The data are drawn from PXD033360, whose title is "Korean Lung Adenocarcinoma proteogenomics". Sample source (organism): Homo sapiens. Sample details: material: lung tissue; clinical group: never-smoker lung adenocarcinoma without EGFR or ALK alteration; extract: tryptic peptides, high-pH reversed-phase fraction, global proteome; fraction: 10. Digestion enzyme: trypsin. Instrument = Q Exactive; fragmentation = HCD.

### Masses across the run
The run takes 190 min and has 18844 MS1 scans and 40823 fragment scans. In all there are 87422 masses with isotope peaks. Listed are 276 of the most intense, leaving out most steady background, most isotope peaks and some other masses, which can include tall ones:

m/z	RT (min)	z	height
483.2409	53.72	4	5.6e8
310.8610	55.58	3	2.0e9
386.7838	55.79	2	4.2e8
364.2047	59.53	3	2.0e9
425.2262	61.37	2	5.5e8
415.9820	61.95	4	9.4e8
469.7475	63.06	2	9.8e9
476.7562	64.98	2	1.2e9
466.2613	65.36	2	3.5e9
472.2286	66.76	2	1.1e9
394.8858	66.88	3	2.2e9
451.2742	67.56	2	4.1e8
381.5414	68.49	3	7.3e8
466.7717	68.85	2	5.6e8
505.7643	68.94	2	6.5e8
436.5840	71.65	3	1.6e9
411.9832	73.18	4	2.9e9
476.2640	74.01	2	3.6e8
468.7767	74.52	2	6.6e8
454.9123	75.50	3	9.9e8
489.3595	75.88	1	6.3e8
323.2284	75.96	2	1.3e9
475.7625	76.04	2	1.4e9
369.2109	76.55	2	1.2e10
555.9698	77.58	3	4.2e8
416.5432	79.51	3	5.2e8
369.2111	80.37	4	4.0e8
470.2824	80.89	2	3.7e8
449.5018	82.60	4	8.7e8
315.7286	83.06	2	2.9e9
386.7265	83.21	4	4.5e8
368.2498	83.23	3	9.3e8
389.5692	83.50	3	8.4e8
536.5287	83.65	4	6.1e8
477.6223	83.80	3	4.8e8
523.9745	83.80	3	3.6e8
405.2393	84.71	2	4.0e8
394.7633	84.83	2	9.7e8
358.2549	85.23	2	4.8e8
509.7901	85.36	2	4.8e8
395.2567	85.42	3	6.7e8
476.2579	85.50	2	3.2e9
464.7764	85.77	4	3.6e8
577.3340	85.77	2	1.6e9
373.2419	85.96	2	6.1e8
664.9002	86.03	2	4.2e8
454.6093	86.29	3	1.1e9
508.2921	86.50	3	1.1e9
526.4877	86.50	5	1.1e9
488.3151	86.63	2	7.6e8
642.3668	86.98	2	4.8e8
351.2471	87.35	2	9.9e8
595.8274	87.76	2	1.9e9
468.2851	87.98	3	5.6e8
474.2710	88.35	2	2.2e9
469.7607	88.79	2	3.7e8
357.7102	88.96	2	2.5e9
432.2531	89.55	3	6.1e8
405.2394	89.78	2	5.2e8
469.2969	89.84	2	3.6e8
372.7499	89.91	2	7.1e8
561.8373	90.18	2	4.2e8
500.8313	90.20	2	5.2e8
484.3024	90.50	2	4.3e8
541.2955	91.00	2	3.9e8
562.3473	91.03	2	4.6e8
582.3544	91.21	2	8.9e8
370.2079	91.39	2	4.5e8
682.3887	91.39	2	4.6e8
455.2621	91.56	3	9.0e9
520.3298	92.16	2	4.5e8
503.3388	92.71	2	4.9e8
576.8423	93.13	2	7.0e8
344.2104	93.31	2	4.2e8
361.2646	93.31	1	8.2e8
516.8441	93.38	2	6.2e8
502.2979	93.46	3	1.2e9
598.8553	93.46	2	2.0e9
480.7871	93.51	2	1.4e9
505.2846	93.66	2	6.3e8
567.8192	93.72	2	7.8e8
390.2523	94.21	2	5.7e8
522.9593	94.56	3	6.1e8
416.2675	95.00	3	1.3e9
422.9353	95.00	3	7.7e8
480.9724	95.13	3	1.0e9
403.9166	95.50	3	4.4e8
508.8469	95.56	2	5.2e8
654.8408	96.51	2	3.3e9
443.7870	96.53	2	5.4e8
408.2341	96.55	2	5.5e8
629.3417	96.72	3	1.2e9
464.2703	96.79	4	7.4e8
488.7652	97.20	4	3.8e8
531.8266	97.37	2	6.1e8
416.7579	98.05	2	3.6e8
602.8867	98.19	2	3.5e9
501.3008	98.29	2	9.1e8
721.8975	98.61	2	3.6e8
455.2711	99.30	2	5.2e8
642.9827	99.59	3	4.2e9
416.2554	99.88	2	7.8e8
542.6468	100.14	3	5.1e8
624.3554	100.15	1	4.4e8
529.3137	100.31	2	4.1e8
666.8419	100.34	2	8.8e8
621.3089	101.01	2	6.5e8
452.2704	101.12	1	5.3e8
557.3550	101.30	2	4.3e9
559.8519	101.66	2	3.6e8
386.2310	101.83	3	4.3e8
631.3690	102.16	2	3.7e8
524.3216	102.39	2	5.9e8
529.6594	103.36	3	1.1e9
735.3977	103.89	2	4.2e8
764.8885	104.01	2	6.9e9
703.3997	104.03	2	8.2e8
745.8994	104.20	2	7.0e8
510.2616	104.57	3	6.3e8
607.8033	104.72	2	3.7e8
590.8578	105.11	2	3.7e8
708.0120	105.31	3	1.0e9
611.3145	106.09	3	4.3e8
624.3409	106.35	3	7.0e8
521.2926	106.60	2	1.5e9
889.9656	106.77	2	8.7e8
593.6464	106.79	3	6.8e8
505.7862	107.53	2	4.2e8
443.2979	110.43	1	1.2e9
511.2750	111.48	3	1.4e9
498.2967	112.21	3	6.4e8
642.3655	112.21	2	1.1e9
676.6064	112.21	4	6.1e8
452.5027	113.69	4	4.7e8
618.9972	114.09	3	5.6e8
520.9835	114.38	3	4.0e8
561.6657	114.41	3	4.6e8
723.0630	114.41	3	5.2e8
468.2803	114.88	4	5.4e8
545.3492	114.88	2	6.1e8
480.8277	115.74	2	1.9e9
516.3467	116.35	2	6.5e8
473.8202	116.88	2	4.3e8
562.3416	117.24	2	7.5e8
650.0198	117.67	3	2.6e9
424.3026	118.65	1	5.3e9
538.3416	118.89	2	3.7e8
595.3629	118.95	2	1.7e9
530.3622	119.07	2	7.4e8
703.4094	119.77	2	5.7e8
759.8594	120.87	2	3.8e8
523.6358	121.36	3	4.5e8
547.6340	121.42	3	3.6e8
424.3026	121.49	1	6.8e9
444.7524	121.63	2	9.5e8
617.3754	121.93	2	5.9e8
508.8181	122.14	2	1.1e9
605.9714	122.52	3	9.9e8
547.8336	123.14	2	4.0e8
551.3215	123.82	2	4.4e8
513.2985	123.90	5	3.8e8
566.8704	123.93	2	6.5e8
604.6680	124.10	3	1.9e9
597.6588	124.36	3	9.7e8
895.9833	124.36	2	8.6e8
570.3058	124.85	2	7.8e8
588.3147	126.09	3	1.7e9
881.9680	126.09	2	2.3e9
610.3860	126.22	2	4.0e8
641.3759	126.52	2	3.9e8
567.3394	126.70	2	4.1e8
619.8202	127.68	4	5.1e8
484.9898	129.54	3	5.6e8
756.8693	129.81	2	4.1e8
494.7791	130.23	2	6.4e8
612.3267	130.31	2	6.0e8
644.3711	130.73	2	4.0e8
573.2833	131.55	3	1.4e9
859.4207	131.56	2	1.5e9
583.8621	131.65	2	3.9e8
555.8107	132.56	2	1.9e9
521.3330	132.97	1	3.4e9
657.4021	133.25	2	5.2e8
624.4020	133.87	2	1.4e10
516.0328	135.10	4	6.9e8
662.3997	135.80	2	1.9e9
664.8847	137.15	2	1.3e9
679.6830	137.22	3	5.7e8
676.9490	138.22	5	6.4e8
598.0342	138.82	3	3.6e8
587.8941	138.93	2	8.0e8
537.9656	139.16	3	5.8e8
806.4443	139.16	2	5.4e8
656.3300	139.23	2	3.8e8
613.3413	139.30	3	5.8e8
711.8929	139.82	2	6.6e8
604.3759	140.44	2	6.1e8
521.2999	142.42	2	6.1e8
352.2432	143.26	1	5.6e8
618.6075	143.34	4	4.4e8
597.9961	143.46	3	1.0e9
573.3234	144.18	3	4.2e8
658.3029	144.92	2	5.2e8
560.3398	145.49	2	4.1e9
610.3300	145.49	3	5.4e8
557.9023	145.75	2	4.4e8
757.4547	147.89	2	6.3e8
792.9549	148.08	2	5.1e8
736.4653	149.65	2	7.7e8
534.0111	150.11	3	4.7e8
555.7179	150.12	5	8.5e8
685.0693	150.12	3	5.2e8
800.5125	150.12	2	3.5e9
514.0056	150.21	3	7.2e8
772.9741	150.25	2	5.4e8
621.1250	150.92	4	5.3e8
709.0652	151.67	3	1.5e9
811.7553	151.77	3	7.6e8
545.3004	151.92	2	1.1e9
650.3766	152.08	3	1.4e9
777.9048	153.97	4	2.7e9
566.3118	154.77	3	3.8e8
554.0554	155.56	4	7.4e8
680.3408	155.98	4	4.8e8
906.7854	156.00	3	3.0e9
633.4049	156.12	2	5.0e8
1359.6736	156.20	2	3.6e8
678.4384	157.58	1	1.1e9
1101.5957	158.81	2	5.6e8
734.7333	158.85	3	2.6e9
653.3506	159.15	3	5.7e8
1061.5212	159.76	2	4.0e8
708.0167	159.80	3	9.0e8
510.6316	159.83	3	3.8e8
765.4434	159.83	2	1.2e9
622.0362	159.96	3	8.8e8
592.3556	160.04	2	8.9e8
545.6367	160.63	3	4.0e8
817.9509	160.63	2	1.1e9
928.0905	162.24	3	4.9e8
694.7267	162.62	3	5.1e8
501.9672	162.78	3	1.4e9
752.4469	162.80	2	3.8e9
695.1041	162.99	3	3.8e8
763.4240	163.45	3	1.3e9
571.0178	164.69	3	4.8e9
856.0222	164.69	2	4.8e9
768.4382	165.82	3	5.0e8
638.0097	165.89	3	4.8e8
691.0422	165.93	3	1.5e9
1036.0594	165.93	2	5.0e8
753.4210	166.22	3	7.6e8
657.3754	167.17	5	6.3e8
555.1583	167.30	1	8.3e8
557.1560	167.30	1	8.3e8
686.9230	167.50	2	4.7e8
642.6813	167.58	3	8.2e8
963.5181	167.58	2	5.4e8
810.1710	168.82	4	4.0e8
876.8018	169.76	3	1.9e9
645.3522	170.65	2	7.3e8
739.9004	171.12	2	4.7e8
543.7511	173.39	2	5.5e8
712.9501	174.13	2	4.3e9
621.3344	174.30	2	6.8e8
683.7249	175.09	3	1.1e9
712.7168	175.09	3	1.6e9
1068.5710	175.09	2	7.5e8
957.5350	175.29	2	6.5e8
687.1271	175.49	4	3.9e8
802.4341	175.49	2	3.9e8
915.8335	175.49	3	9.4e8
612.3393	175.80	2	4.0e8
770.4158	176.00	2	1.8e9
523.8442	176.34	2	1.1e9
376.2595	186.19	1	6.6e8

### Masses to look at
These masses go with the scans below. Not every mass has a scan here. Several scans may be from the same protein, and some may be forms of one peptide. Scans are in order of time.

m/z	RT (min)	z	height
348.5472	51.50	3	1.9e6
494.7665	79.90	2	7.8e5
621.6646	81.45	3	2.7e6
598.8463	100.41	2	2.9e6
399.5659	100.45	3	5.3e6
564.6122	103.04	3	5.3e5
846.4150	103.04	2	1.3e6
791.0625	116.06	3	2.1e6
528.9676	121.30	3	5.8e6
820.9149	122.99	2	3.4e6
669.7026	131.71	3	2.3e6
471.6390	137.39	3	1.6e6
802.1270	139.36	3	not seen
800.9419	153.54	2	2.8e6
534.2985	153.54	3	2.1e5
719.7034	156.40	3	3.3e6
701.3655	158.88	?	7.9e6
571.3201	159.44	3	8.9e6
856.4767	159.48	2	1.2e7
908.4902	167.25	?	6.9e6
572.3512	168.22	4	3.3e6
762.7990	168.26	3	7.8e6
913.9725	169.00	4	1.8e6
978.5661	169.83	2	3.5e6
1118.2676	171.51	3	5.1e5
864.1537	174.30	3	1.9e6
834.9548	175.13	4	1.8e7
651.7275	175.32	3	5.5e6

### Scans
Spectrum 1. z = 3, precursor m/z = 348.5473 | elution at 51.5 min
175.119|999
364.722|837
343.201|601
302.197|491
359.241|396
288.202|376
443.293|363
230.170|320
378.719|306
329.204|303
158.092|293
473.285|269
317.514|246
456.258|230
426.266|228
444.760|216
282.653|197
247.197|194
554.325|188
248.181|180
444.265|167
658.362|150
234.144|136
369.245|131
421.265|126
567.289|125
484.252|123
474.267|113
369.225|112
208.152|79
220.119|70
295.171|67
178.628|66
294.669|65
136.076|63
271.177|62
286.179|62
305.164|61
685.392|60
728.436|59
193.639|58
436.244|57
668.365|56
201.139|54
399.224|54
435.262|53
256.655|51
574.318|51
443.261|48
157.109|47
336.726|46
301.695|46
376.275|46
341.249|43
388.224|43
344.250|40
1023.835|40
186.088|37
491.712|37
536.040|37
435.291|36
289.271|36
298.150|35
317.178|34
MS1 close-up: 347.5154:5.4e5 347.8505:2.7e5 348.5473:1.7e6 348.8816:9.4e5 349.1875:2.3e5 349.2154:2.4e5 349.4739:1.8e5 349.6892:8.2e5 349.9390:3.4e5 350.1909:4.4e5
Peptide: [+229.1629]-RGQNALR
ID confidence: 0.99
Close rivals: none found
Annotated peaks:
- 157.11: y1-H2O
- 158.09: y1-NH3
- 175.12: y1
- 186.09: int(GQ)
- 193.64: b1++
- 230.17: intact tag
- 271.18: y2-NH3
- 286.18: b3++
- 288.20: y2
- 343.20: b4++
- 359.24: y3
- 378.72: b5++
- 426.27: b2-NH3
- 435.26: b6++
- 443.29: b2
- 456.26: y4-NH3
- 473.29: y4
- 554.33: b3-NH3
- 658.36: y6
- 668.37: b4-NH3
- 685.39: b4

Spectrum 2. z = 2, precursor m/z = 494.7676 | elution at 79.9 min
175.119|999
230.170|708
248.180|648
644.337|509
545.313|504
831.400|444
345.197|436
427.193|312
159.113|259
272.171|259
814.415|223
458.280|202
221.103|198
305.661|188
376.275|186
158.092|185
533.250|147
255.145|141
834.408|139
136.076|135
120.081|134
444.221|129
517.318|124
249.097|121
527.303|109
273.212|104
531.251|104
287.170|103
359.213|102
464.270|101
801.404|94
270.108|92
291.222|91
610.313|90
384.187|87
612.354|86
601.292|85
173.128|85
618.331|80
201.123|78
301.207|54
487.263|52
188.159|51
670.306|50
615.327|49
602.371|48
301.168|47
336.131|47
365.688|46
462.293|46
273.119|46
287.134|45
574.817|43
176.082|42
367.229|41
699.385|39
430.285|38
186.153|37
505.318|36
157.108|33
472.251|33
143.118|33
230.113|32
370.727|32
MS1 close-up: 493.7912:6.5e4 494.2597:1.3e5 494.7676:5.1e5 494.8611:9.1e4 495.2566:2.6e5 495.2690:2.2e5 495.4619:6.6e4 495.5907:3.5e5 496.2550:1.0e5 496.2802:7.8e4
Peptide: [+229.1629]-DLSPGDR
ID confidence: 0.80
Close rivals: none found
Annotated peaks:
- 157.11: y1-H2O
- 158.09: y1-NH3
- 173.13: int(LS-CO)
- 175.12: y1
- 201.12: int(LS)
- 230.17: intact tag
- 270.11: int(PGD)
- 273.12: y2-NH3
- 345.20: b1
- 427.19: y4-NH3
- 430.29: a2
- 444.22: y4
- 458.28: b2
- 517.32: a3
- 527.30: b3-H2O
- 531.25: y5
- 545.31: b3
- 644.34: y6
- 699.39: b5
- 814.42: b6

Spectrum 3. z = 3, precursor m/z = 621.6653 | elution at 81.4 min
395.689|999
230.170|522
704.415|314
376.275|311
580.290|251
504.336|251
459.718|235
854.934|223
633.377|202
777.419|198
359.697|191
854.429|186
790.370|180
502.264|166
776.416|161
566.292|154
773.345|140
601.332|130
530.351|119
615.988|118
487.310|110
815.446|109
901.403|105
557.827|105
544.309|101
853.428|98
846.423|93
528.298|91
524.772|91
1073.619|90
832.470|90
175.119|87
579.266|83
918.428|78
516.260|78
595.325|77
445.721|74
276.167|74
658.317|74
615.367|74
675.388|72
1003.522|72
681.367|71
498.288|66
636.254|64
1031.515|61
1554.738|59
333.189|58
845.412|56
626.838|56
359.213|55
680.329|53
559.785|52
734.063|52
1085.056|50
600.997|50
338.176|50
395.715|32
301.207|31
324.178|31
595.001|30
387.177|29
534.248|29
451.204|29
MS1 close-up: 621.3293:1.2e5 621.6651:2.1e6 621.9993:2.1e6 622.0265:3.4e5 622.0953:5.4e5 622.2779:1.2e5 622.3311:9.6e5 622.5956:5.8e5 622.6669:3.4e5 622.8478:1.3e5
Peptide: [+229.1629]-ERC[+57.0215]DQLQAEQK[+229.1629]
ID confidence: 0.99
Close rivals: none found
Annotated peaks:
- 230.17: intact tag
- 338.18: b3++
- 359.21: b1
- 376.28: y1
- 387.18: b4-NH3++
- 395.69: b4++
- 451.20: b5-NH3++
- 459.72: b5++
- 498.29: b2-NH3
- 502.26: y10+++
- 504.34: y2
- 516.26: b6++
- 580.29: b7++
- 615.37: y3-H2O
- 615.99: p-NH3+++
- 633.38: y3
- 658.32: b3-NH3
- 680.33: b9++
- 704.42: y4
- 773.35: b4-NH3
- 790.37: b4
- 815.45: y5-NH3
- 832.47: y5
- 901.40: b5-NH3
- 918.43: b5
- 1003.52: a6
- 1031.52: b6
- 1073.62: y7

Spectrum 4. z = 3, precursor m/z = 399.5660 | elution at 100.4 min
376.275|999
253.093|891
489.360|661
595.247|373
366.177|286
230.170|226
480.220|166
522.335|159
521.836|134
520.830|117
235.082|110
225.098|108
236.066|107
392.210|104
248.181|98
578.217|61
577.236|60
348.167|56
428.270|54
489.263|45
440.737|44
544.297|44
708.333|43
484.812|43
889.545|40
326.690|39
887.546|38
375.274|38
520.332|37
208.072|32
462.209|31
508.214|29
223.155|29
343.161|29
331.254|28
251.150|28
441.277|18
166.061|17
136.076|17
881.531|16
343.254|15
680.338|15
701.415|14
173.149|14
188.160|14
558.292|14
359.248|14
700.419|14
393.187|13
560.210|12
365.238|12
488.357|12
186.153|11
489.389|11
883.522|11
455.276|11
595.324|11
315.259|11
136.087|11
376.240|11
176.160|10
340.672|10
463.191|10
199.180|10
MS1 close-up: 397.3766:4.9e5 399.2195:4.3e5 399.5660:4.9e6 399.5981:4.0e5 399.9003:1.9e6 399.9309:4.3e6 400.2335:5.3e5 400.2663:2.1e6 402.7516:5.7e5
Peptide: DHINDIIK[+229.1629]
ID confidence: 0.99
Close rivals: none found
Annotated peaks:
- 223.16: int(HI-CO)
- 225.10: a2
- 230.17: intact tag
- 235.08: b2-H2O
- 251.15: int(HI)
- 253.09: b2
- 343.16: int(IND)
- 348.17: b3-H2O
- 359.25: y1-NH3
- 366.18: b3
- 376.28: y1
- 462.21: b4-H2O
- 463.19: b4-NH3
- 480.22: b4
- 489.36: y2
- 577.24: b5-H2O
- 578.22: b5-NH3
- 595.25: b5
- 680.34: a6
- 708.33: b6

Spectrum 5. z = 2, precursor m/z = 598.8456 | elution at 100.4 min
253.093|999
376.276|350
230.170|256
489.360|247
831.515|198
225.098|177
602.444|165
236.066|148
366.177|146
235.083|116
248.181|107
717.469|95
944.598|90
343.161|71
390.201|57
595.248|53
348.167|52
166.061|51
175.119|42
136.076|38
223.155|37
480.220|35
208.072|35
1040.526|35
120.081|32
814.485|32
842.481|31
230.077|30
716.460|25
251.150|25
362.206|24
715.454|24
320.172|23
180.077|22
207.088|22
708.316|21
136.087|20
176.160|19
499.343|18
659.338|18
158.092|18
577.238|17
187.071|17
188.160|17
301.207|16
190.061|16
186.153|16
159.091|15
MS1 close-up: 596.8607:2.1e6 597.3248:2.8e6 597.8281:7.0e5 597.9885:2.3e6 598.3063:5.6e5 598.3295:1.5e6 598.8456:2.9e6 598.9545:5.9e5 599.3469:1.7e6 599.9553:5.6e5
The same neutral mass as scan 4, in a different charge state and at about the same time. Shared peaks include scan 4's b2, b3, b4, b5, y1 and y2.
Peptide: DHINDIIK[+229.1629]
ID confidence: 0.99
Close rivals: none found
Annotated peaks:
- 223.16: int(HI-CO)
- 225.10: a2
- 230.08: int(ND)
- 230.17: intact tag
- 235.08: b2-H2O
- 251.15: int(HI)
- 253.09: b2
- 343.16: int(IND)
- 348.17: b3-H2O
- 366.18: b3
- 376.28: y1
- 480.22: b4
- 489.36: y2
- 577.24: b5-H2O
- 595.25: b5
- 602.44: y3
- 717.47: y4
- 814.49: y5-NH3
- 831.52: y5
- 944.60: y6

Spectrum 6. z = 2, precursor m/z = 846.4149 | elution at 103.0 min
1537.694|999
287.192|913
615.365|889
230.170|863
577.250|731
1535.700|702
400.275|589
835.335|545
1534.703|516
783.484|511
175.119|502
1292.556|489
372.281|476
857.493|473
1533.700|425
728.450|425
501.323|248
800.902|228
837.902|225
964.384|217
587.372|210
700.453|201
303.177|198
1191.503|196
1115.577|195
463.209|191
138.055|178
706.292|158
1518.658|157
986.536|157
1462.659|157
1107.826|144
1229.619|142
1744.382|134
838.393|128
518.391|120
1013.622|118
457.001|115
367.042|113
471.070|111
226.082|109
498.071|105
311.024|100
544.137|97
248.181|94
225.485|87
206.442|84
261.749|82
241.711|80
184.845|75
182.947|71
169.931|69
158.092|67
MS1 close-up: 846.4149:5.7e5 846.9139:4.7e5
Peptide: [+229.1629]-GLTNIEEENC[+57.0215]QR
ID confidence: 0.99
Close rivals: none found
Annotated peaks:
- 158.09: y1-NH3
- 175.12: y1
- 230.17: intact tag
- 287.19: b1
- 303.18: y2
- 372.28: a2
- 400.28: b2
- 463.21: y3
- 501.32: b3
- 577.25: y4
- 587.37: a4
- 615.37: b4
- 700.45: a5
- 706.29: y5
- 728.45: b5
- 835.34: y6
- 837.90: p-NH3++
- 857.49: b6
- 964.38: y7
- 986.54: b7
- 1115.58: b8
- 1191.50: y9
- 1229.62: b9
- 1292.56: y10

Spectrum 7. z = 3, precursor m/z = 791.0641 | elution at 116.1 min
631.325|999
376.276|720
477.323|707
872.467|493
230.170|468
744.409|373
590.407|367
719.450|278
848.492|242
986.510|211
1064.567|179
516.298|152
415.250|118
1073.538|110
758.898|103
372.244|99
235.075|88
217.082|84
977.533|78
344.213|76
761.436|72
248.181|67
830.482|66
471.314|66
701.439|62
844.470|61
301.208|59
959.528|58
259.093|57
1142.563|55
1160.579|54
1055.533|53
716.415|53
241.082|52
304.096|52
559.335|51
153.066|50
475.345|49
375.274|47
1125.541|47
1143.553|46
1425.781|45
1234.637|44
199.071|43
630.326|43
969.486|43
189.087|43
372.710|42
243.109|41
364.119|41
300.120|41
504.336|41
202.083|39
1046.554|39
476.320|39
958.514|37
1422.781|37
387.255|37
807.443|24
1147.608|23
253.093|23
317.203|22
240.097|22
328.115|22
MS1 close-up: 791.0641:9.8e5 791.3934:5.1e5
Peptide: [+229.1629]-NATDLQNSSM[+15.9949]SEEELTK[+229.1629]
ID confidence: 0.99
Close rivals: none found
Annotated peaks:
- 189.09: int(TD-CO)
- 199.07: int(TD-H2O)
- 202.08: int(NS)
- 217.08: int(TD)
- 230.17: intact tag
- 235.08: int(SM[+15.9949])
- 241.08: int(EE-H2O)
- 243.11: int(QN)
- 259.09: int(EE)
- 344.21: b1
- 364.12: int(M[+15.9949]SE)
- 376.28: y1
- 387.26: a2
- 415.25: b2
- 477.32: y2
- 516.30: b3
- 590.41: y3
- 631.33: b4
- 701.44: y4-H2O
- 716.42: a5
- 719.45: y4
- 744.41: b5
- 830.48: y5-H2O
- 844.47: a6
- 848.49: y5
- 872.47: b6
- 958.51: a7
- 959.53: y6-H2O
- 969.49: b7-NH3
- 977.53: y6
- 986.51: b7
- 1046.55: y7-H2O
- 1055.53: b8-H2O
- 1064.57: y7
- 1073.54: b8
- 1142.56: b9-H2O
- 1143.55: b9-NH3
- 1147.61: y8-CH4SO
- 1160.58: b9
- 1234.64: y9-CH4SO

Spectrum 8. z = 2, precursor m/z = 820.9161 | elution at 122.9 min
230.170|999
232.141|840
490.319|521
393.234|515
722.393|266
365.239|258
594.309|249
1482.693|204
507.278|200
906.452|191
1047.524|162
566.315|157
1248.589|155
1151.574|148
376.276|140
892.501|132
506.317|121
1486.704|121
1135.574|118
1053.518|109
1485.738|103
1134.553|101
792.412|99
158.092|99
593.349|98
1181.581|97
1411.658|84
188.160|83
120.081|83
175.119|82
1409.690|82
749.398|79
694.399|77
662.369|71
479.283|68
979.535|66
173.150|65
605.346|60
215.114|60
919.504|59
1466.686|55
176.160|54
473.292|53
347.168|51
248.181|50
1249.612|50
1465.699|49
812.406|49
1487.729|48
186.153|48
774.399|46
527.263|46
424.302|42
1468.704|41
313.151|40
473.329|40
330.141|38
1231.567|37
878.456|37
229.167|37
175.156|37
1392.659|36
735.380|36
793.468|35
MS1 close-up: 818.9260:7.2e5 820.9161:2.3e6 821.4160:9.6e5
Peptide: [+229.1629]-YNSPTNFQIDGR
ID confidence: 0.99
Close rivals: none found
Annotated peaks:
- 120.08: imm. F
- 158.09: y1-NH3
- 175.12: y1
- 215.11: y2-NH3
- 230.17: intact tag
- 232.14: y2
- 313.15: int(PTN)
- 330.14: y3-NH3
- 347.17: y3
- 365.24: a1
- 393.23: b1
- 479.28: a2
- 507.28: b2
- 566.32: a3
- 594.31: b3
- 735.38: y6
- 774.40: b5-H2O
- 792.41: b5
- 812.41: p-NH3++
- 878.46: a6
- 906.45: b6
- 1047.52: y9
- 1053.52: b7
- 1134.55: y10
- 1181.58: b8
- 1231.57: y11-NH3
- 1248.59: y11
- 1392.66: b10-NH3
- 1409.69: b10

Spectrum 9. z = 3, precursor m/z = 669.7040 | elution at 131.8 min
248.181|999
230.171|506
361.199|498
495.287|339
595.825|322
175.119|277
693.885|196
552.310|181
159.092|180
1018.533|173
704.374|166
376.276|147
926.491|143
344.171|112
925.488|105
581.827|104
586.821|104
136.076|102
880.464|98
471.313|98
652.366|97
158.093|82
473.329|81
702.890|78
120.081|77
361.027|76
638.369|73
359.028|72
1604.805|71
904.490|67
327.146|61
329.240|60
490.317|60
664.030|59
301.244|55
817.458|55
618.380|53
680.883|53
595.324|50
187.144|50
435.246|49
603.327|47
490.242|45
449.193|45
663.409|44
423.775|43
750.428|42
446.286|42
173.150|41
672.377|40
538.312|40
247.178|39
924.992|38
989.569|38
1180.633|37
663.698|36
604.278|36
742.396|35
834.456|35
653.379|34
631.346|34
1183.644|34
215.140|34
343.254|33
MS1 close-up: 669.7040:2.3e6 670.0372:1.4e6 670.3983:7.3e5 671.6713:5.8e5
Peptide: none found

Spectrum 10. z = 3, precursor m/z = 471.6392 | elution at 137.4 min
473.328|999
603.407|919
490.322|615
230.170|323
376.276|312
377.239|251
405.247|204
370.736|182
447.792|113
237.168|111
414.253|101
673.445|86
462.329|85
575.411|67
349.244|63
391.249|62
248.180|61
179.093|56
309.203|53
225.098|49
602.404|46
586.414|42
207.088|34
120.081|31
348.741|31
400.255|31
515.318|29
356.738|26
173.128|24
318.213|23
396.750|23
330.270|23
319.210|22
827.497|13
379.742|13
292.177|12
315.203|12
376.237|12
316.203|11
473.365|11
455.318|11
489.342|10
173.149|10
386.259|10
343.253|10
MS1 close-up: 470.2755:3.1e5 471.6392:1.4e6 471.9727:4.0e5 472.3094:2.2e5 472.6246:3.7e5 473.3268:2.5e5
Peptide: [+229.1629]-FLLHSLPK[+229.1629]
ID confidence: 0.99
Close rivals: none found
Annotated peaks:
- 120.08: imm. F
- 207.09: int(HS-H2O)
- 225.10: int(HS)
- 230.17: intact tag
- 237.17: y2++
- 349.24: a1
- 370.74: b4++
- 376.28: y1
- 377.24: b1
- 396.75: y5-H2O++
- 405.25: b5-H2O++
- 414.25: b5++
- 455.32: y2-H2O
- 462.33: a2
- 473.33: y2
- 490.32: b2
- 575.41: a3
- 586.41: y3
- 603.41: b3
- 673.45: y4
- 827.50: b5

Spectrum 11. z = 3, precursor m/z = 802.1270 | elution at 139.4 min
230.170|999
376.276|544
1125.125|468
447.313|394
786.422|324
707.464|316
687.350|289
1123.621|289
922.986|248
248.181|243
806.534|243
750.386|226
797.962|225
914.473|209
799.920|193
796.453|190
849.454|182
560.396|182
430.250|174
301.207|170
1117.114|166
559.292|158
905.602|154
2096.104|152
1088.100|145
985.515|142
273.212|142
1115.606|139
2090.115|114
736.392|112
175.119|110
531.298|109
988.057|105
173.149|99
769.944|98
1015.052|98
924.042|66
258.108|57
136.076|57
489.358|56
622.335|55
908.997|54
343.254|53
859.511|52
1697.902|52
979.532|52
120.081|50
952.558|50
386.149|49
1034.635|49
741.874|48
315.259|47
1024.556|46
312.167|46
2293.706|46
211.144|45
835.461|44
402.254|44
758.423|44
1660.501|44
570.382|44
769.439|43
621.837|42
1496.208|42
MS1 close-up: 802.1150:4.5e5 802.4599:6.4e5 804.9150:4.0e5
Peptide: [+229.1629]-AEEQVQATRQEVVFLAK[+229.1629]
ID confidence: 0.99
Close rivals: none found
Annotated peaks:
- 120.08: imm. F
- 230.17: intact tag
- 258.11: int(EQ)
- 273.21: a1
- 301.21: b1
- 376.28: y1
- 402.25: a2
- 430.25: b2
- 447.31: y2
- 531.30: a3
- 559.29: b3
- 560.40: y3
- 621.84: b9++
- 622.34: b9++ isotope
- 687.35: b4
- 707.46: y4
- 741.87: b11-NH3++
- 750.39: b11++
- 758.42: a5
- 786.42: b5
- 796.45: p-NH3+++
- 799.92: b12++
- 806.53: y5
- 849.45: b13++
- 859.51: y13++
- 905.60: y6
- 914.47: b6
- 922.99: b14++
- 979.53: b15++
- 985.52: b7
- 988.06: y15++
- 1015.05: b16++
- 1034.64: y7
- 1697.90: b13

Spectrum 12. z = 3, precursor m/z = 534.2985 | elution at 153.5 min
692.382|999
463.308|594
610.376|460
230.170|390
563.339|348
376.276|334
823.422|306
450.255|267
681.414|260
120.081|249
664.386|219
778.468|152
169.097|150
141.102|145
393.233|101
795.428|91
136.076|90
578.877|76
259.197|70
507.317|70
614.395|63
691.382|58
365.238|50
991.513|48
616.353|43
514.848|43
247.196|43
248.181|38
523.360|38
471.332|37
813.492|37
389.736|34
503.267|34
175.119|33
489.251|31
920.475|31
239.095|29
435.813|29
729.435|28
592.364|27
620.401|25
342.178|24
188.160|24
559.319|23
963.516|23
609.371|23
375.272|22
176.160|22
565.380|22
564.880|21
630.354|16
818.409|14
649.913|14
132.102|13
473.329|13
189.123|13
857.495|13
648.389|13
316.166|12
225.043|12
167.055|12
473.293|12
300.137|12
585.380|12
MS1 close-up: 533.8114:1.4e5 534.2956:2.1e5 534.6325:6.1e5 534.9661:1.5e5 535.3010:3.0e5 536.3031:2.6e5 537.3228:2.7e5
Peptide: [+229.1629]-YGIQ[+0.9840]MPAFSK[+229.1629]
ID confidence: 0.99
Close rivals: none found
Annotated peaks:
- 120.08: imm. F
- 136.08: imm. Y
- 141.10: int(PA-CO)
- 169.10: int(PA)
- 230.17: intact tag
- 300.14: int(MPA)
- 316.17: int(PAF)
- 365.24: a1
- 376.28: y1
- 389.74: y5++
- 393.23: b1
- 450.26: b2
- 463.31: y2
- 563.34: b3
- 592.36: y3-H2O
- 610.38: y3
- 664.39: y4-NH3
- 681.41: y4
- 692.38: b4
- 778.47: y5
- 795.43: a5
- 823.42: b5
- 920.48: b6
- 963.52: a7
- 991.51: b7

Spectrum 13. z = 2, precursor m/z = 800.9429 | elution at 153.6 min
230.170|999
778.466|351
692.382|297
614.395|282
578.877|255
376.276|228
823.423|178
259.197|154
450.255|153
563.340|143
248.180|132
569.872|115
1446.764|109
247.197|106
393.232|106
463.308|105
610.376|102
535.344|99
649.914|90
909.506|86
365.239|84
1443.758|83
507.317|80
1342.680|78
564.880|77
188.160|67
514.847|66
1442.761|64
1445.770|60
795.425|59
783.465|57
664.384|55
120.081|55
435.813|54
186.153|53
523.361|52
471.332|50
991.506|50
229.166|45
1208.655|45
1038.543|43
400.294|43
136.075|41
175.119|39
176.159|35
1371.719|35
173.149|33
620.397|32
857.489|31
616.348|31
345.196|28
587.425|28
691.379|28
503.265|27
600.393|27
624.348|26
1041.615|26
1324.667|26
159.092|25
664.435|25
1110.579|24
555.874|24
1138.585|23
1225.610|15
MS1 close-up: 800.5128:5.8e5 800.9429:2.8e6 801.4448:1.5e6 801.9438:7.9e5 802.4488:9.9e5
The same neutral mass as scan 12, at another charge and at about the same time. Recurring here: that scan's b3, b4, b5, b7, y1, y2, y3 and y5.
Peptide: [+229.1629]-YGIQ[+0.9840]MPAFSK[+229.1629]
ID confidence: 0.99
Close rivals: none found
Annotated peaks:
- 120.08: imm. F
- 136.08: imm. Y
- 230.17: intact tag
- 365.24: a1
- 376.28: y1
- 393.23: b1
- 450.26: b2
- 463.31: y2
- 535.34: a3
- 563.34: b3
- 610.38: y3
- 664.38: y4-NH3
- 692.38: b4
- 778.47: y5
- 795.43: a5
- 823.42: b5
- 909.51: y6
- 991.51: b7
- 1038.54: y7
- 1110.58: a8
- 1138.59: b8
- 1208.66: y9
- 1225.61: b9

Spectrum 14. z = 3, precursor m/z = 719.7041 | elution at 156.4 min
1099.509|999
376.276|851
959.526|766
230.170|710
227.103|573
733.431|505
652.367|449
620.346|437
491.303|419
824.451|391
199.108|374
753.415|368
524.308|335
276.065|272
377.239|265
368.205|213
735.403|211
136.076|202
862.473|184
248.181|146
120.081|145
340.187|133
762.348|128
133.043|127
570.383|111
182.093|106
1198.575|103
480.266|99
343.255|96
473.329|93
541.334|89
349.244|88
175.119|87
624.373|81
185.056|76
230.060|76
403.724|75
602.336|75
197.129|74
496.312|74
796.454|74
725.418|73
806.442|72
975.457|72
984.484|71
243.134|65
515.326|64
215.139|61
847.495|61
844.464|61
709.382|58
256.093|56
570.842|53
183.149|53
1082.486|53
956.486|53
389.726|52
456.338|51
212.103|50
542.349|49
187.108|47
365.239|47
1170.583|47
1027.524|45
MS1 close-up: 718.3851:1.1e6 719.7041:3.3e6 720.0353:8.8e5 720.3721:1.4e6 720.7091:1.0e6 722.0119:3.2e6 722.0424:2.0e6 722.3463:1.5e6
Peptide: [+229.1629]-FFQTAC[+57.0215]DVPELQ[+0.9840]DK[+229.1629]
ID confidence: 0.99
Close rivals: none found
Annotated peaks:
- 120.08: imm. F
- 133.04: imm. C(cam)
- 197.13: int(VP)
- 199.11: int(PE-CO)
- 215.14: int(EL-CO)
- 227.10: int(PE)
- 230.17: intact tag
- 243.13: int(EL)
- 276.07: int(C[+57.0215]D)
- 340.19: int(PEL)
- 349.24: a1
- 376.28: y1
- 377.24: b1
- 480.27: y6++
- 491.30: y2
- 496.31: a2
- 524.31: b2
- 602.34: y3-H2O
- 620.35: y3
- 624.37: a3
- 652.37: b3
- 725.42: a4
- 733.43: y4
- 735.40: b4-H2O
- 753.42: b4
- 796.45: a5
- 806.44: b5-H2O
- 824.45: b5
- 844.46: y5-H2O
- 862.47: y5
- 956.49: a6
- 959.53: y6
- 984.48: b6
- 1082.49: b7-NH3
- 1099.51: b7
- 1170.58: a8
- 1198.58: b8

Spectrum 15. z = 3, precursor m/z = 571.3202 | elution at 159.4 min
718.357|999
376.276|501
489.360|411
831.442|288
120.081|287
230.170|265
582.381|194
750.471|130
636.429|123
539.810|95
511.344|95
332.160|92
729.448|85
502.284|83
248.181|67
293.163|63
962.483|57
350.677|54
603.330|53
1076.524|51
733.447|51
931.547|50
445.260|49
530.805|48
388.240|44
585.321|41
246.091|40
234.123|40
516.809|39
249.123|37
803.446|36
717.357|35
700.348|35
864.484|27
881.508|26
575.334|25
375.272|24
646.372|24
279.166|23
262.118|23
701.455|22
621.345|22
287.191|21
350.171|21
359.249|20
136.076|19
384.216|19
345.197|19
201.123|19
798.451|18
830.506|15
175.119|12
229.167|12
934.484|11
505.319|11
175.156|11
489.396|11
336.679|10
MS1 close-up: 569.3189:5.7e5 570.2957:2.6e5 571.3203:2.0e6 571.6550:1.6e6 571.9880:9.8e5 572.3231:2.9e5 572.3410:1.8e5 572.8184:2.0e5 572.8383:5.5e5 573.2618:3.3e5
Peptide: [+229.1629]-GTGGTDLMNFLK[+229.1629]
ID confidence: 0.99
Close rivals: none found
Annotated peaks:
- 120.08: imm. F
- 230.17: intact tag
- 234.12: int(NF-CO)
- 246.09: int(MN)
- 262.12: int(NF)
- 287.19: b1
- 359.25: y1-NH3
- 376.28: y1
- 388.24: b2
- 445.26: b3
- 489.36: y2
- 502.28: b4
- 575.33: a5
- 585.32: b5-H2O
- 603.33: b5
- 636.43: y3
- 700.35: b6-H2O
- 718.36: b6
- 733.45: y4-NH3
- 750.47: y4
- 803.45: a7
- 831.44: b7
- 864.48: y5-NH3
- 881.51: y5
- 934.48: a8
- 962.48: b8
- 1076.52: b9

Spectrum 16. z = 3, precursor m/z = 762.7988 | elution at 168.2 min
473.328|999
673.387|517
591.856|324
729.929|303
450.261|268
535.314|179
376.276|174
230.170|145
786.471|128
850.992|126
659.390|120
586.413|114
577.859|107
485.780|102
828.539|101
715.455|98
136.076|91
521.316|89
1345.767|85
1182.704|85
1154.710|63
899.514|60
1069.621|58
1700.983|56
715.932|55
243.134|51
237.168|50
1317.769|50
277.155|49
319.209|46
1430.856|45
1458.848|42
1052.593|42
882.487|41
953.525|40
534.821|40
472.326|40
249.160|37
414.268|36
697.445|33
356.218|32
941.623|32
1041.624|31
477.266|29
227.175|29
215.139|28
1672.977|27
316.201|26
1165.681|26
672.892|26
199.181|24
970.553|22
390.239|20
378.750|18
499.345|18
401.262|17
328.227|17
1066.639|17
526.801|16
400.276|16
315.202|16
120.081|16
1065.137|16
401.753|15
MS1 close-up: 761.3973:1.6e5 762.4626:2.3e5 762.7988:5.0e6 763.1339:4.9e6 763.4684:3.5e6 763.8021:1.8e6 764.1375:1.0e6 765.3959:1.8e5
Peptide: [+229.1629]-GLVREDAVLYLLEIPK[+229.1629]
ID confidence: 0.99
Close rivals: none found
Annotated peaks:
- 136.08: imm. Y
- 199.18: int(LL-CO)
- 215.14: int(LE-CO)
- 227.18: int(LL)
- 230.17: intact tag
- 237.17: y2++
- 243.13: int(LE)
- 249.16: int(LY-CO)
- 277.16: int(LY)
- 328.23: b4++
- 356.22: int(LLE)
- 376.28: y1
- 390.24: int(LYL)
- 400.28: b2
- 450.26: b6++
- 473.33: y2
- 477.27: b7-NH3++
- 485.78: b7++
- 499.35: b3
- 526.80: b8-NH3++
- 535.31: b8++
- 586.41: y3
- 591.86: b9++
- 673.39: b10++
- 697.45: y4-H2O
- 715.46: y4
- 729.93: b11++
- 786.47: b12++
- 828.54: y5
- 850.99: b13++
- 882.49: b6-NH3
- 899.51: b6
- 941.62: y6
- 953.53: b7-NH3
- 970.55: b7
- 1041.62: a8
- 1052.59: b8-NH3
- 1069.62: b8
- 1154.71: a9
- 1165.68: b9-NH3
- 1182.70: b9
- 1317.77: a10
- 1345.77: b10
- 1430.86: a11
- 1458.85: b11
- 1672.98: a13
- 1700.98: b13

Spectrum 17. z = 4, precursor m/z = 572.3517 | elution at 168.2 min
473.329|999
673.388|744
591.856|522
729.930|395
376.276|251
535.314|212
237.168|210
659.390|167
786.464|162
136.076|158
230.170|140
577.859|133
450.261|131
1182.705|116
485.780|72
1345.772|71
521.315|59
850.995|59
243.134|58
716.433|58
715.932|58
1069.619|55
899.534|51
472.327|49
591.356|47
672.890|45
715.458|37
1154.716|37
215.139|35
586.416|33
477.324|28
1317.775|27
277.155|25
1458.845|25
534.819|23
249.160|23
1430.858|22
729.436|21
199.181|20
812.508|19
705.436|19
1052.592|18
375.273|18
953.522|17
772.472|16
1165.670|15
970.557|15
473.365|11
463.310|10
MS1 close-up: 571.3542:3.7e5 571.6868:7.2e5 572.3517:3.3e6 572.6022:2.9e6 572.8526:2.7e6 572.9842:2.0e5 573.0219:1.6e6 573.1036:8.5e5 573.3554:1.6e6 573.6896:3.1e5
Same neutral mass as scan 16, in a different charge state and at about the same time. Shared peaks include scan 16's b11, b11++, b13++, y1, y2, y2++, y3 and y4.
Peptide: [+229.1629]-GLVREDAVLYLLEIPK[+229.1629]
ID confidence: 0.99
Close rivals: none found
Annotated peaks:
- 136.08: imm. Y
- 215.14: int(LE-CO)
- 230.17: intact tag
- 237.17: y2++
- 243.13: int(LE)
- 249.16: int(LY-CO)
- 277.16: int(LY)
- 376.28: y1
- 450.26: b6++
- 473.33: y2
- 485.78: b7++
- 535.31: b8++
- 586.42: y3
- 591.86: b9++
- 673.39: b10++
- 715.46: y4
- 729.93: b11++
- 851.00: b13++
- 953.52: b7-NH3
- 970.56: b7
- 1052.59: b8-NH3
- 1069.62: b8
- 1154.72: a9
- 1165.67: b9-NH3
- 1182.71: b9
- 1317.78: a10
- 1345.77: b10
- 1430.86: a11
- 1458.85: b11

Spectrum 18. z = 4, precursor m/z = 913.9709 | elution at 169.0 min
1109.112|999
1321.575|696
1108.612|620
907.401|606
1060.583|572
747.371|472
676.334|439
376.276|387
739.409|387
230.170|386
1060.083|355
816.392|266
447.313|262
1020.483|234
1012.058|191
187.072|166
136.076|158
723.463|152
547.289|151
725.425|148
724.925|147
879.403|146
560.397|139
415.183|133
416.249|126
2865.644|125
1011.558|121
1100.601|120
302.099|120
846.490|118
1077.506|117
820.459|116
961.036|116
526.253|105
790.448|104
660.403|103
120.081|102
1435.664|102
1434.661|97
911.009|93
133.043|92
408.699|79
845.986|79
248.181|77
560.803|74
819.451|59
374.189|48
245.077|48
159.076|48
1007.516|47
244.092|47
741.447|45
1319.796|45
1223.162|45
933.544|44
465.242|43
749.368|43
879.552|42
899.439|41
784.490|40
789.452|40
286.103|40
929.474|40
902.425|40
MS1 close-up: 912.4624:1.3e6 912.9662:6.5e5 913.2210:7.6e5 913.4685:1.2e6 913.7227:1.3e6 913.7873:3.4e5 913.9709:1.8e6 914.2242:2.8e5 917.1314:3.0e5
Peptide: [+229.1629]-WMEAC[+57.0215]LGEDLPPTTELEEGLRNGVYLAK[+229.1629] with an M+3 precursor
ID confidence: 0.99
Close rivals: none found
Annotated peaks:
- 133.04: imm. C(cam)
- 136.08: imm. Y
- 159.08: int(GE-CO)
- 187.07: int(GE)
- 230.17: intact tag
- 245.08: int(ED)
- 302.10: int(GED)
- 376.28: y1
- 415.18: int(LGED)
- 416.25: b1
- 447.31: y2
- 526.25: int(PPTTE)
- 547.29: b2
- 560.40: y3
- 660.40: y10++
- 676.33: b3
- 723.46: y4
- 724.93: y11++
- 725.43: y11++ isotope
- 739.41: y18+++
- 747.37: b4
- 789.45: y12++
- 845.99: y13++
- 846.49: y13++ isotope
- 879.40: a5
- 879.55: y6
- 907.40: b5
- 961.04: y15++
- 1011.56: y16++
- 1012.06: y16++ isotope
- 1020.48: b6
- 1060.08: y17++
- 1060.58: y17++ isotope
- 1077.51: b7
- 1108.61: y18++
- 1109.11: y18++ isotope
- 1319.80: y10
- 1321.58: b9
- 1434.66: b10
- 1435.66: b10 isotope

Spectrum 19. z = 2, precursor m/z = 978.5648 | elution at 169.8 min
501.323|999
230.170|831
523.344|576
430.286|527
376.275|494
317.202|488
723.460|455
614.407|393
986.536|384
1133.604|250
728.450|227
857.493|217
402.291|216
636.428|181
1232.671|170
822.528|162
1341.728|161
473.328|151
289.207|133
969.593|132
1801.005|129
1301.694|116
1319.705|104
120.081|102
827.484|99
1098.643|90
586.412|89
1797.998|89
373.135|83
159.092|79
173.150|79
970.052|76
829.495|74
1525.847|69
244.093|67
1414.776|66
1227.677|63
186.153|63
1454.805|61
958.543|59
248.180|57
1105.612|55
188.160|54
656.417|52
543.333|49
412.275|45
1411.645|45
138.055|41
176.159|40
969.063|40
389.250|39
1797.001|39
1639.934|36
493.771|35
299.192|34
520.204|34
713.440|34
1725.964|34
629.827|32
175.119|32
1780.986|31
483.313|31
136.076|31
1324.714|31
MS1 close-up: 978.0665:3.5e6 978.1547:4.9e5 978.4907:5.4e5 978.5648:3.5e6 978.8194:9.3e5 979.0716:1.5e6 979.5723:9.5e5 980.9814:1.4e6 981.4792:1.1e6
Peptide: [+229.1629]-SLAINEEFVSIFK[+229.1629] with an M+1 precursor
ID confidence: 0.99
Close rivals: none found
Annotated peaks:
- 120.08: imm. F
- 230.17: intact tag
- 244.09: int(NE)
- 289.21: a1
- 317.20: b1
- 373.14: int(NEE)
- 376.28: y1
- 402.29: a2
- 412.28: b2-H2O
- 430.29: b2
- 473.33: a3
- 483.31: b3-H2O
- 501.32: b3
- 520.20: int(NEEF)
- 523.34: y2
- 586.41: a4
- 614.41: b4
- 636.43: y3
- 723.46: y4
- 728.45: b5
- 822.53: y5
- 829.50: a6
- 857.49: b6
- 958.54: a7
- 969.06: p-H2O++
- 969.59: y6
- 986.54: b7
- 1098.64: y7
- 1105.61: a8
- 1133.60: b8
- 1227.68: y8
- 1232.67: b9
- 1301.69: b10-H2O
- 1319.71: b10
- 1341.73: y9
- 1414.78: b11-H2O
- 1454.81: y10
- 1525.85: y11

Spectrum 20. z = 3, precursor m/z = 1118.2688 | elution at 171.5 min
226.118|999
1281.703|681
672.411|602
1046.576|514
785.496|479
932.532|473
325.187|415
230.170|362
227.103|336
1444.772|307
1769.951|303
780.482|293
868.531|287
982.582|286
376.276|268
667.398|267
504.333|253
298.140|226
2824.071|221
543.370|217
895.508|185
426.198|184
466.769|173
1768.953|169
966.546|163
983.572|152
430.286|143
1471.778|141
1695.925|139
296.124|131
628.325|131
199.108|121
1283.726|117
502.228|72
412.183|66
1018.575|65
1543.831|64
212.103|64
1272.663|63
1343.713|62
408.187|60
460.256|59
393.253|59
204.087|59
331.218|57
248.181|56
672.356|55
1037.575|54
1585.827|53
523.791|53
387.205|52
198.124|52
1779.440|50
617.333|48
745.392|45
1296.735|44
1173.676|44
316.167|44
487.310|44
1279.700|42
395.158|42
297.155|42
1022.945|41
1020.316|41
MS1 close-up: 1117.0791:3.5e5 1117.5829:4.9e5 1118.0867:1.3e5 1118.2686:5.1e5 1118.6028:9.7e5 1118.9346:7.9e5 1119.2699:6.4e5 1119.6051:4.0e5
Peptide: [+229.1629]-TVLELM[+15.9949]NPEAQLPQVYPFAADLYQK[+229.1629]
ID confidence: 0.99
Close rivals: none found
Annotated peaks:
- 198.12: int(PQ-CO)
- 199.11: int(PE-CO)
- 212.10: int(NP)
- 226.12: int(PQ)
- 227.10: int(PE)
- 230.17: intact tag
- 298.14: int(PEA)
- 316.17: int(PFA)
- 325.19: int(PQV)
- 331.22: b1
- 376.28: y1
- 387.21: int(PFAA)
- 412.18: int(NPEA)
- 426.20: int(PEAQ)
- 430.29: b2
- 487.31: y2-NH3
- 502.23: int(PFAAD)
- 504.33: y2
- 543.37: b3
- 667.40: y3
- 672.41: b4
- 780.48: y4
- 785.50: b5
- 868.53: b6-CH4SO
- 895.51: y5
- 932.53: b6
- 966.55: y6
- 982.58: b7-CH4SO
- 1018.58: a7
- 1037.58: y7
- 1046.58: b7
- 1272.66: b9
- 1281.70: y9
- 1343.71: b10
- 1444.77: y10
- 1471.78: b11
- 1543.83: y11
- 1768.95: y13
- 1769.95: y13 isotope

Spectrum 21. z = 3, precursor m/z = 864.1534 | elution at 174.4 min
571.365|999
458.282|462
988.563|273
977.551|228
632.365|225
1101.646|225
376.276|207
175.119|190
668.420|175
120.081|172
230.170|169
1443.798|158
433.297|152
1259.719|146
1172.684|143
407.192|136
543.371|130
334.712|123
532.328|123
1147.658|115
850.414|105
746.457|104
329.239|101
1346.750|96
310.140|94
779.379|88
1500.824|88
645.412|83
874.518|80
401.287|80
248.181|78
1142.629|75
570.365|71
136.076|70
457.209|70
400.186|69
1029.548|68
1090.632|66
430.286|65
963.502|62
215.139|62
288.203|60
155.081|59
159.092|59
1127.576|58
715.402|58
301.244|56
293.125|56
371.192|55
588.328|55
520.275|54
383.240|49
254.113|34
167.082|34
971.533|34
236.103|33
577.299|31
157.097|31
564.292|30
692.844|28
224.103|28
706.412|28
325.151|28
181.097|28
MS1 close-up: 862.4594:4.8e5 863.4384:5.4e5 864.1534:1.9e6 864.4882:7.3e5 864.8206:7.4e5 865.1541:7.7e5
Peptide: [+229.1629]-VELPPPDLGPSSALNQTLMLLR
ID confidence: 0.99
Close rivals: none found
Annotated peaks:
- 155.08: int(GP)
- 175.12: y1
- 215.14: int(TL)
- 230.17: intact tag
- 288.20: y2
- 301.24: a1
- 310.14: int(PPD)
- 329.24: b1
- 401.29: y3
- 407.19: int(PPPD)
- 430.29: a2
- 458.28: b2
- 520.28: int(PPPDL)
- 532.33: y4
- 543.37: a3
- 571.37: b3
- 577.30: int(PPPDLG)
- 645.41: y5
- 668.42: b4
- 746.46: y6
- 874.52: y7
- 971.53: y8-NH3
- 977.55: b7
- 988.56: y8
- 1090.63: b8
- 1101.65: y9
- 1147.66: b9
- 1172.68: y10
- 1259.72: y11
- 1346.75: y12
- 1443.80: y13
- 1500.82: y14

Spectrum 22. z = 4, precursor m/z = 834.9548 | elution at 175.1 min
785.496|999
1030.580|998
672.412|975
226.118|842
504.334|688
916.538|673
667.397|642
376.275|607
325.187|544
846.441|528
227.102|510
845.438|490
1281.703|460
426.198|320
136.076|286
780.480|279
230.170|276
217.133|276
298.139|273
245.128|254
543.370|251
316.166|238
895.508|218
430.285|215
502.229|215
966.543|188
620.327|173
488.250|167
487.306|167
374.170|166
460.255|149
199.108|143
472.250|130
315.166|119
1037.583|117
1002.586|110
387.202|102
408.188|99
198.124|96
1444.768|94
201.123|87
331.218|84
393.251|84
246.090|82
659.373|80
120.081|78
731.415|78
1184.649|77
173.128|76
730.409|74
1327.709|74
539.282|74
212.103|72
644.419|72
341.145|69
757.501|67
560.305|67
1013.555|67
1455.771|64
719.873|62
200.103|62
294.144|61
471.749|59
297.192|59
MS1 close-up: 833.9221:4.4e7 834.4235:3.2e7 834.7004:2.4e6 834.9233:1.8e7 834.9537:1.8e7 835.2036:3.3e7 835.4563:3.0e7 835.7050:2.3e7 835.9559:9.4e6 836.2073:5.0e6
Compared with scan 20, the neutral mass is about 15.99 Da lighter. Recurring here: scan 20's y2, y3, y4, y5, y6, y7, y9 and y10. Moved by the same mass: that scan's b6 to 916.54, b7 to 1030.58, b10 to 1327.71, b11 to 1455.77.
Peptide: [+229.1629]-TVLELMNPEAQLPQVYPFAADLYQK[+229.1629]
ID confidence: 0.99
Close rivals: none found
Annotated peaks:
- 120.08: imm. F
- 136.08: imm. Y
- 198.12: int(PQ-CO)
- 199.11: int(PE-CO)
- 200.10: int(AQ)
- 212.10: int(NP)
- 217.13: int(PF-CO)
- 226.12: int(PQ)
- 227.10: int(PE)
- 230.17: intact tag
- 245.13: int(PF)
- 246.09: int(MN)
- 298.14: int(PEA)
- 316.17: int(PFA)
- 325.19: int(PQV)
- 331.22: b1
- 341.15: int(NPE)
- 376.28: y1
- 387.20: int(PFAA)
- 408.19: int(YPF)
- 426.20: int(PEAQ)
- 430.29: b2
- 487.31: y2-NH3
- 488.25: int(PQVY)
- 502.23: int(PFAAD)
- 504.33: y2
- 539.28: int(PEAQL)
- 543.37: b3
- 644.42: a4
- 667.40: y3
- 672.41: b4
- 757.50: a5
- 780.48: y4
- 785.50: b5
- 895.51: y5
- 916.54: b6
- 966.54: y6
- 1002.59: a7
- 1013.56: b7-NH3
- 1030.58: b7
- 1037.58: y7
- 1184.65: y8
- 1281.70: y9
- 1327.71: b10
- 1444.77: y10
- 1455.77: b11

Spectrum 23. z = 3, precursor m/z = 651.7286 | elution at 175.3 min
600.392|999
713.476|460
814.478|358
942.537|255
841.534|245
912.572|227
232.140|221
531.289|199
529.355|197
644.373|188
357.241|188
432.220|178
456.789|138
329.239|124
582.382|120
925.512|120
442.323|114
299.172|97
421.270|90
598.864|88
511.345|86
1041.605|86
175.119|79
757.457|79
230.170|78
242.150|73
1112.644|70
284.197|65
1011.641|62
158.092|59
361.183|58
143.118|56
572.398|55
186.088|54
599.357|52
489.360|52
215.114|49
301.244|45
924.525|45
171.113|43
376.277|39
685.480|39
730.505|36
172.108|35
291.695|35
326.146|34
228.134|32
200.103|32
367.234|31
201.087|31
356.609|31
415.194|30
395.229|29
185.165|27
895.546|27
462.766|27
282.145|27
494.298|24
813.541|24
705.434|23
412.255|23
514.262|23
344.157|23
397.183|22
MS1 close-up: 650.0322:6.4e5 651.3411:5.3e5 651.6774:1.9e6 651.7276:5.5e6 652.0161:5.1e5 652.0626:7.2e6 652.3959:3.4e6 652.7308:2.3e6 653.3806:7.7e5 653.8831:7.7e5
Peptide: [+229.1629]-VLSALQAVQGLLVAQ[+0.9840]GR
ID confidence: 0.99
Close rivals: none found
Annotated peaks:
- 143.12: int(AV-CO)
- 158.09: y1-NH3
- 171.11: int(AV)
- 172.11: int(QA-CO)
- 175.12: y1
- 186.09: int(QG)
- 200.10: int(QA)
- 201.09: int(AQ[+0.9840])
- 215.11: y2-NH3
- 228.13: int(VQ)
- 230.17: intact tag
- 232.14: y2
- 242.15: int(LQ)
- 284.20: int(GLL)
- 299.17: int(QAV)
- 301.24: a1
- 329.24: b1
- 344.16: y3-NH3
- 361.18: y3
- 412.26: int(LQAV)
- 415.19: y4-NH3
- 432.22: y4
- 442.32: b2
- 511.35: b3-H2O
- 514.26: y5-NH3
- 529.36: b3
- 531.29: y5
- 572.40: a4
- 582.38: b4-H2O
- 600.39: b4
- 644.37: y6
- 685.48: a5
- 713.48: b5
- 757.46: y7
- 813.54: a6
- 814.48: y8
- 841.53: b6
- 895.55: b7-NH3
- 912.57: b7
- 925.51: y9-NH3
- 942.54: y9
- 1011.64: b8
- 1041.61: y10
- 1112.64: y11

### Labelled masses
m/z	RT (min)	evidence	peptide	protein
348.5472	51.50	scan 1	[+229.1629]-RGQNALR	IQGAP1
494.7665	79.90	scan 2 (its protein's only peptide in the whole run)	[+229.1629]-DLSPGDR (uncertain)	SHH, if the peptide is right (rests on one peptide)
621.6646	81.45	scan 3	[+229.1629]-ERC[+57.0215]DQLQAEQK[+229.1629]	TAX1BP1
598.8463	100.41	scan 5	DHINDIIK[+229.1629]	IQGAP1
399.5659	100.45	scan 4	DHINDIIK[+229.1629]	IQGAP1
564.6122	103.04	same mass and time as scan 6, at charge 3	[+229.1629]-GLTNIEEENC[+57.0215]QR	IQGAP1
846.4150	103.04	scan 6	[+229.1629]-GLTNIEEENC[+57.0215]QR	IQGAP1
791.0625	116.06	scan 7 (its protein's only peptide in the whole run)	[+229.1629]-NATDLQNSSM[+15.9949]SEEELTK[+229.1629]	PEX19 (rests on one peptide)
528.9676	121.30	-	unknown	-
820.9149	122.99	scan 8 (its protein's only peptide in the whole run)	[+229.1629]-YNSPTNFQIDGR	IFI44 (rests on one peptide)
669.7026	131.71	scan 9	unknown	-
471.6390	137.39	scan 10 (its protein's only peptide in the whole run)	[+229.1629]-FLLHSLPK[+229.1629]	IFT122 (rests on one peptide)
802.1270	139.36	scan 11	[+229.1629]-AEEQVQATRQEVVFLAK[+229.1629]	TAX1BP1
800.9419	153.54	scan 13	[+229.1629]-YGIQ[+0.9840]MPAFSK[+229.1629]	IQGAP1
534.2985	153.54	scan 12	[+229.1629]-YGIQ[+0.9840]MPAFSK[+229.1629]	IQGAP1
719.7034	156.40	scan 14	[+229.1629]-FFQTAC[+57.0215]DVPELQ[+0.9840]DK[+229.1629]	IQGAP1
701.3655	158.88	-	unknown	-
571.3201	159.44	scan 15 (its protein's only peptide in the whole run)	[+229.1629]-GTGGTDLMNFLK[+229.1629]	IDO1 (rests on one peptide)
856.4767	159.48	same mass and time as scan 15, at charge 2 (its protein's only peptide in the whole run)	[+229.1629]-GTGGTDLMNFLK[+229.1629]	IDO1 (rests on one peptide)
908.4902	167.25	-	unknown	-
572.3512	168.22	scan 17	[+229.1629]-GLVREDAVLYLLEIPK[+229.1629]	TJP2
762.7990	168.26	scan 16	[+229.1629]-GLVREDAVLYLLEIPK[+229.1629]	TJP2
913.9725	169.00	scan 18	[+229.1629]-WMEAC[+57.0215]LGEDLPPTTELEEGLRNGVYLAK[+229.1629] with an M+3 precursor	IQGAP1
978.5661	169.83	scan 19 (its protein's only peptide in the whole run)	[+229.1629]-SLAINEEFVSIFK[+229.1629] with an M+1 precursor	COG6 (rests on one peptide)
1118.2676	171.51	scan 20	[+229.1629]-TVLELM[+15.9949]NPEAQLPQVYPFAADLYQK[+229.1629]	IQGAP1
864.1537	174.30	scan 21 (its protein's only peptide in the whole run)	[+229.1629]-VELPPPDLGPSSALNQTLMLLR	COG6 (rests on one peptide)
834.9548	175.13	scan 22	[+229.1629]-TVLELMNPEAQLPQVYPFAADLYQK[+229.1629]	IQGAP1
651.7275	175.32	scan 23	[+229.1629]-VLSALQAVQGLLVAQ[+0.9840]GR	AGT

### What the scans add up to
- Scans 1, 4, 5, 6, 12, 13, 14, 18, 20 and 22: 7 peptides of Ras GTPase-activating-like protein IQGAP1 (IQGAP1, P46940). These scans cover residues 53-80, 192-201, 407-431, 485-496, 834-841, 1063-1069 and 1265-1278 of its 1657 residues.
- Scans 3 and 11: 2 peptides of Tax1-binding protein 1 (TAX1BP1, Q86VP1). These scans cover residues 194-204 and 359-375 of its 789 residues.
- Scans 19 and 21: 2 peptides of Conserved oligomeric Golgi complex subunit 6 (COG6, Q9Y2V7). These scans cover residues 83-95 and 429-450 of its 657 residues.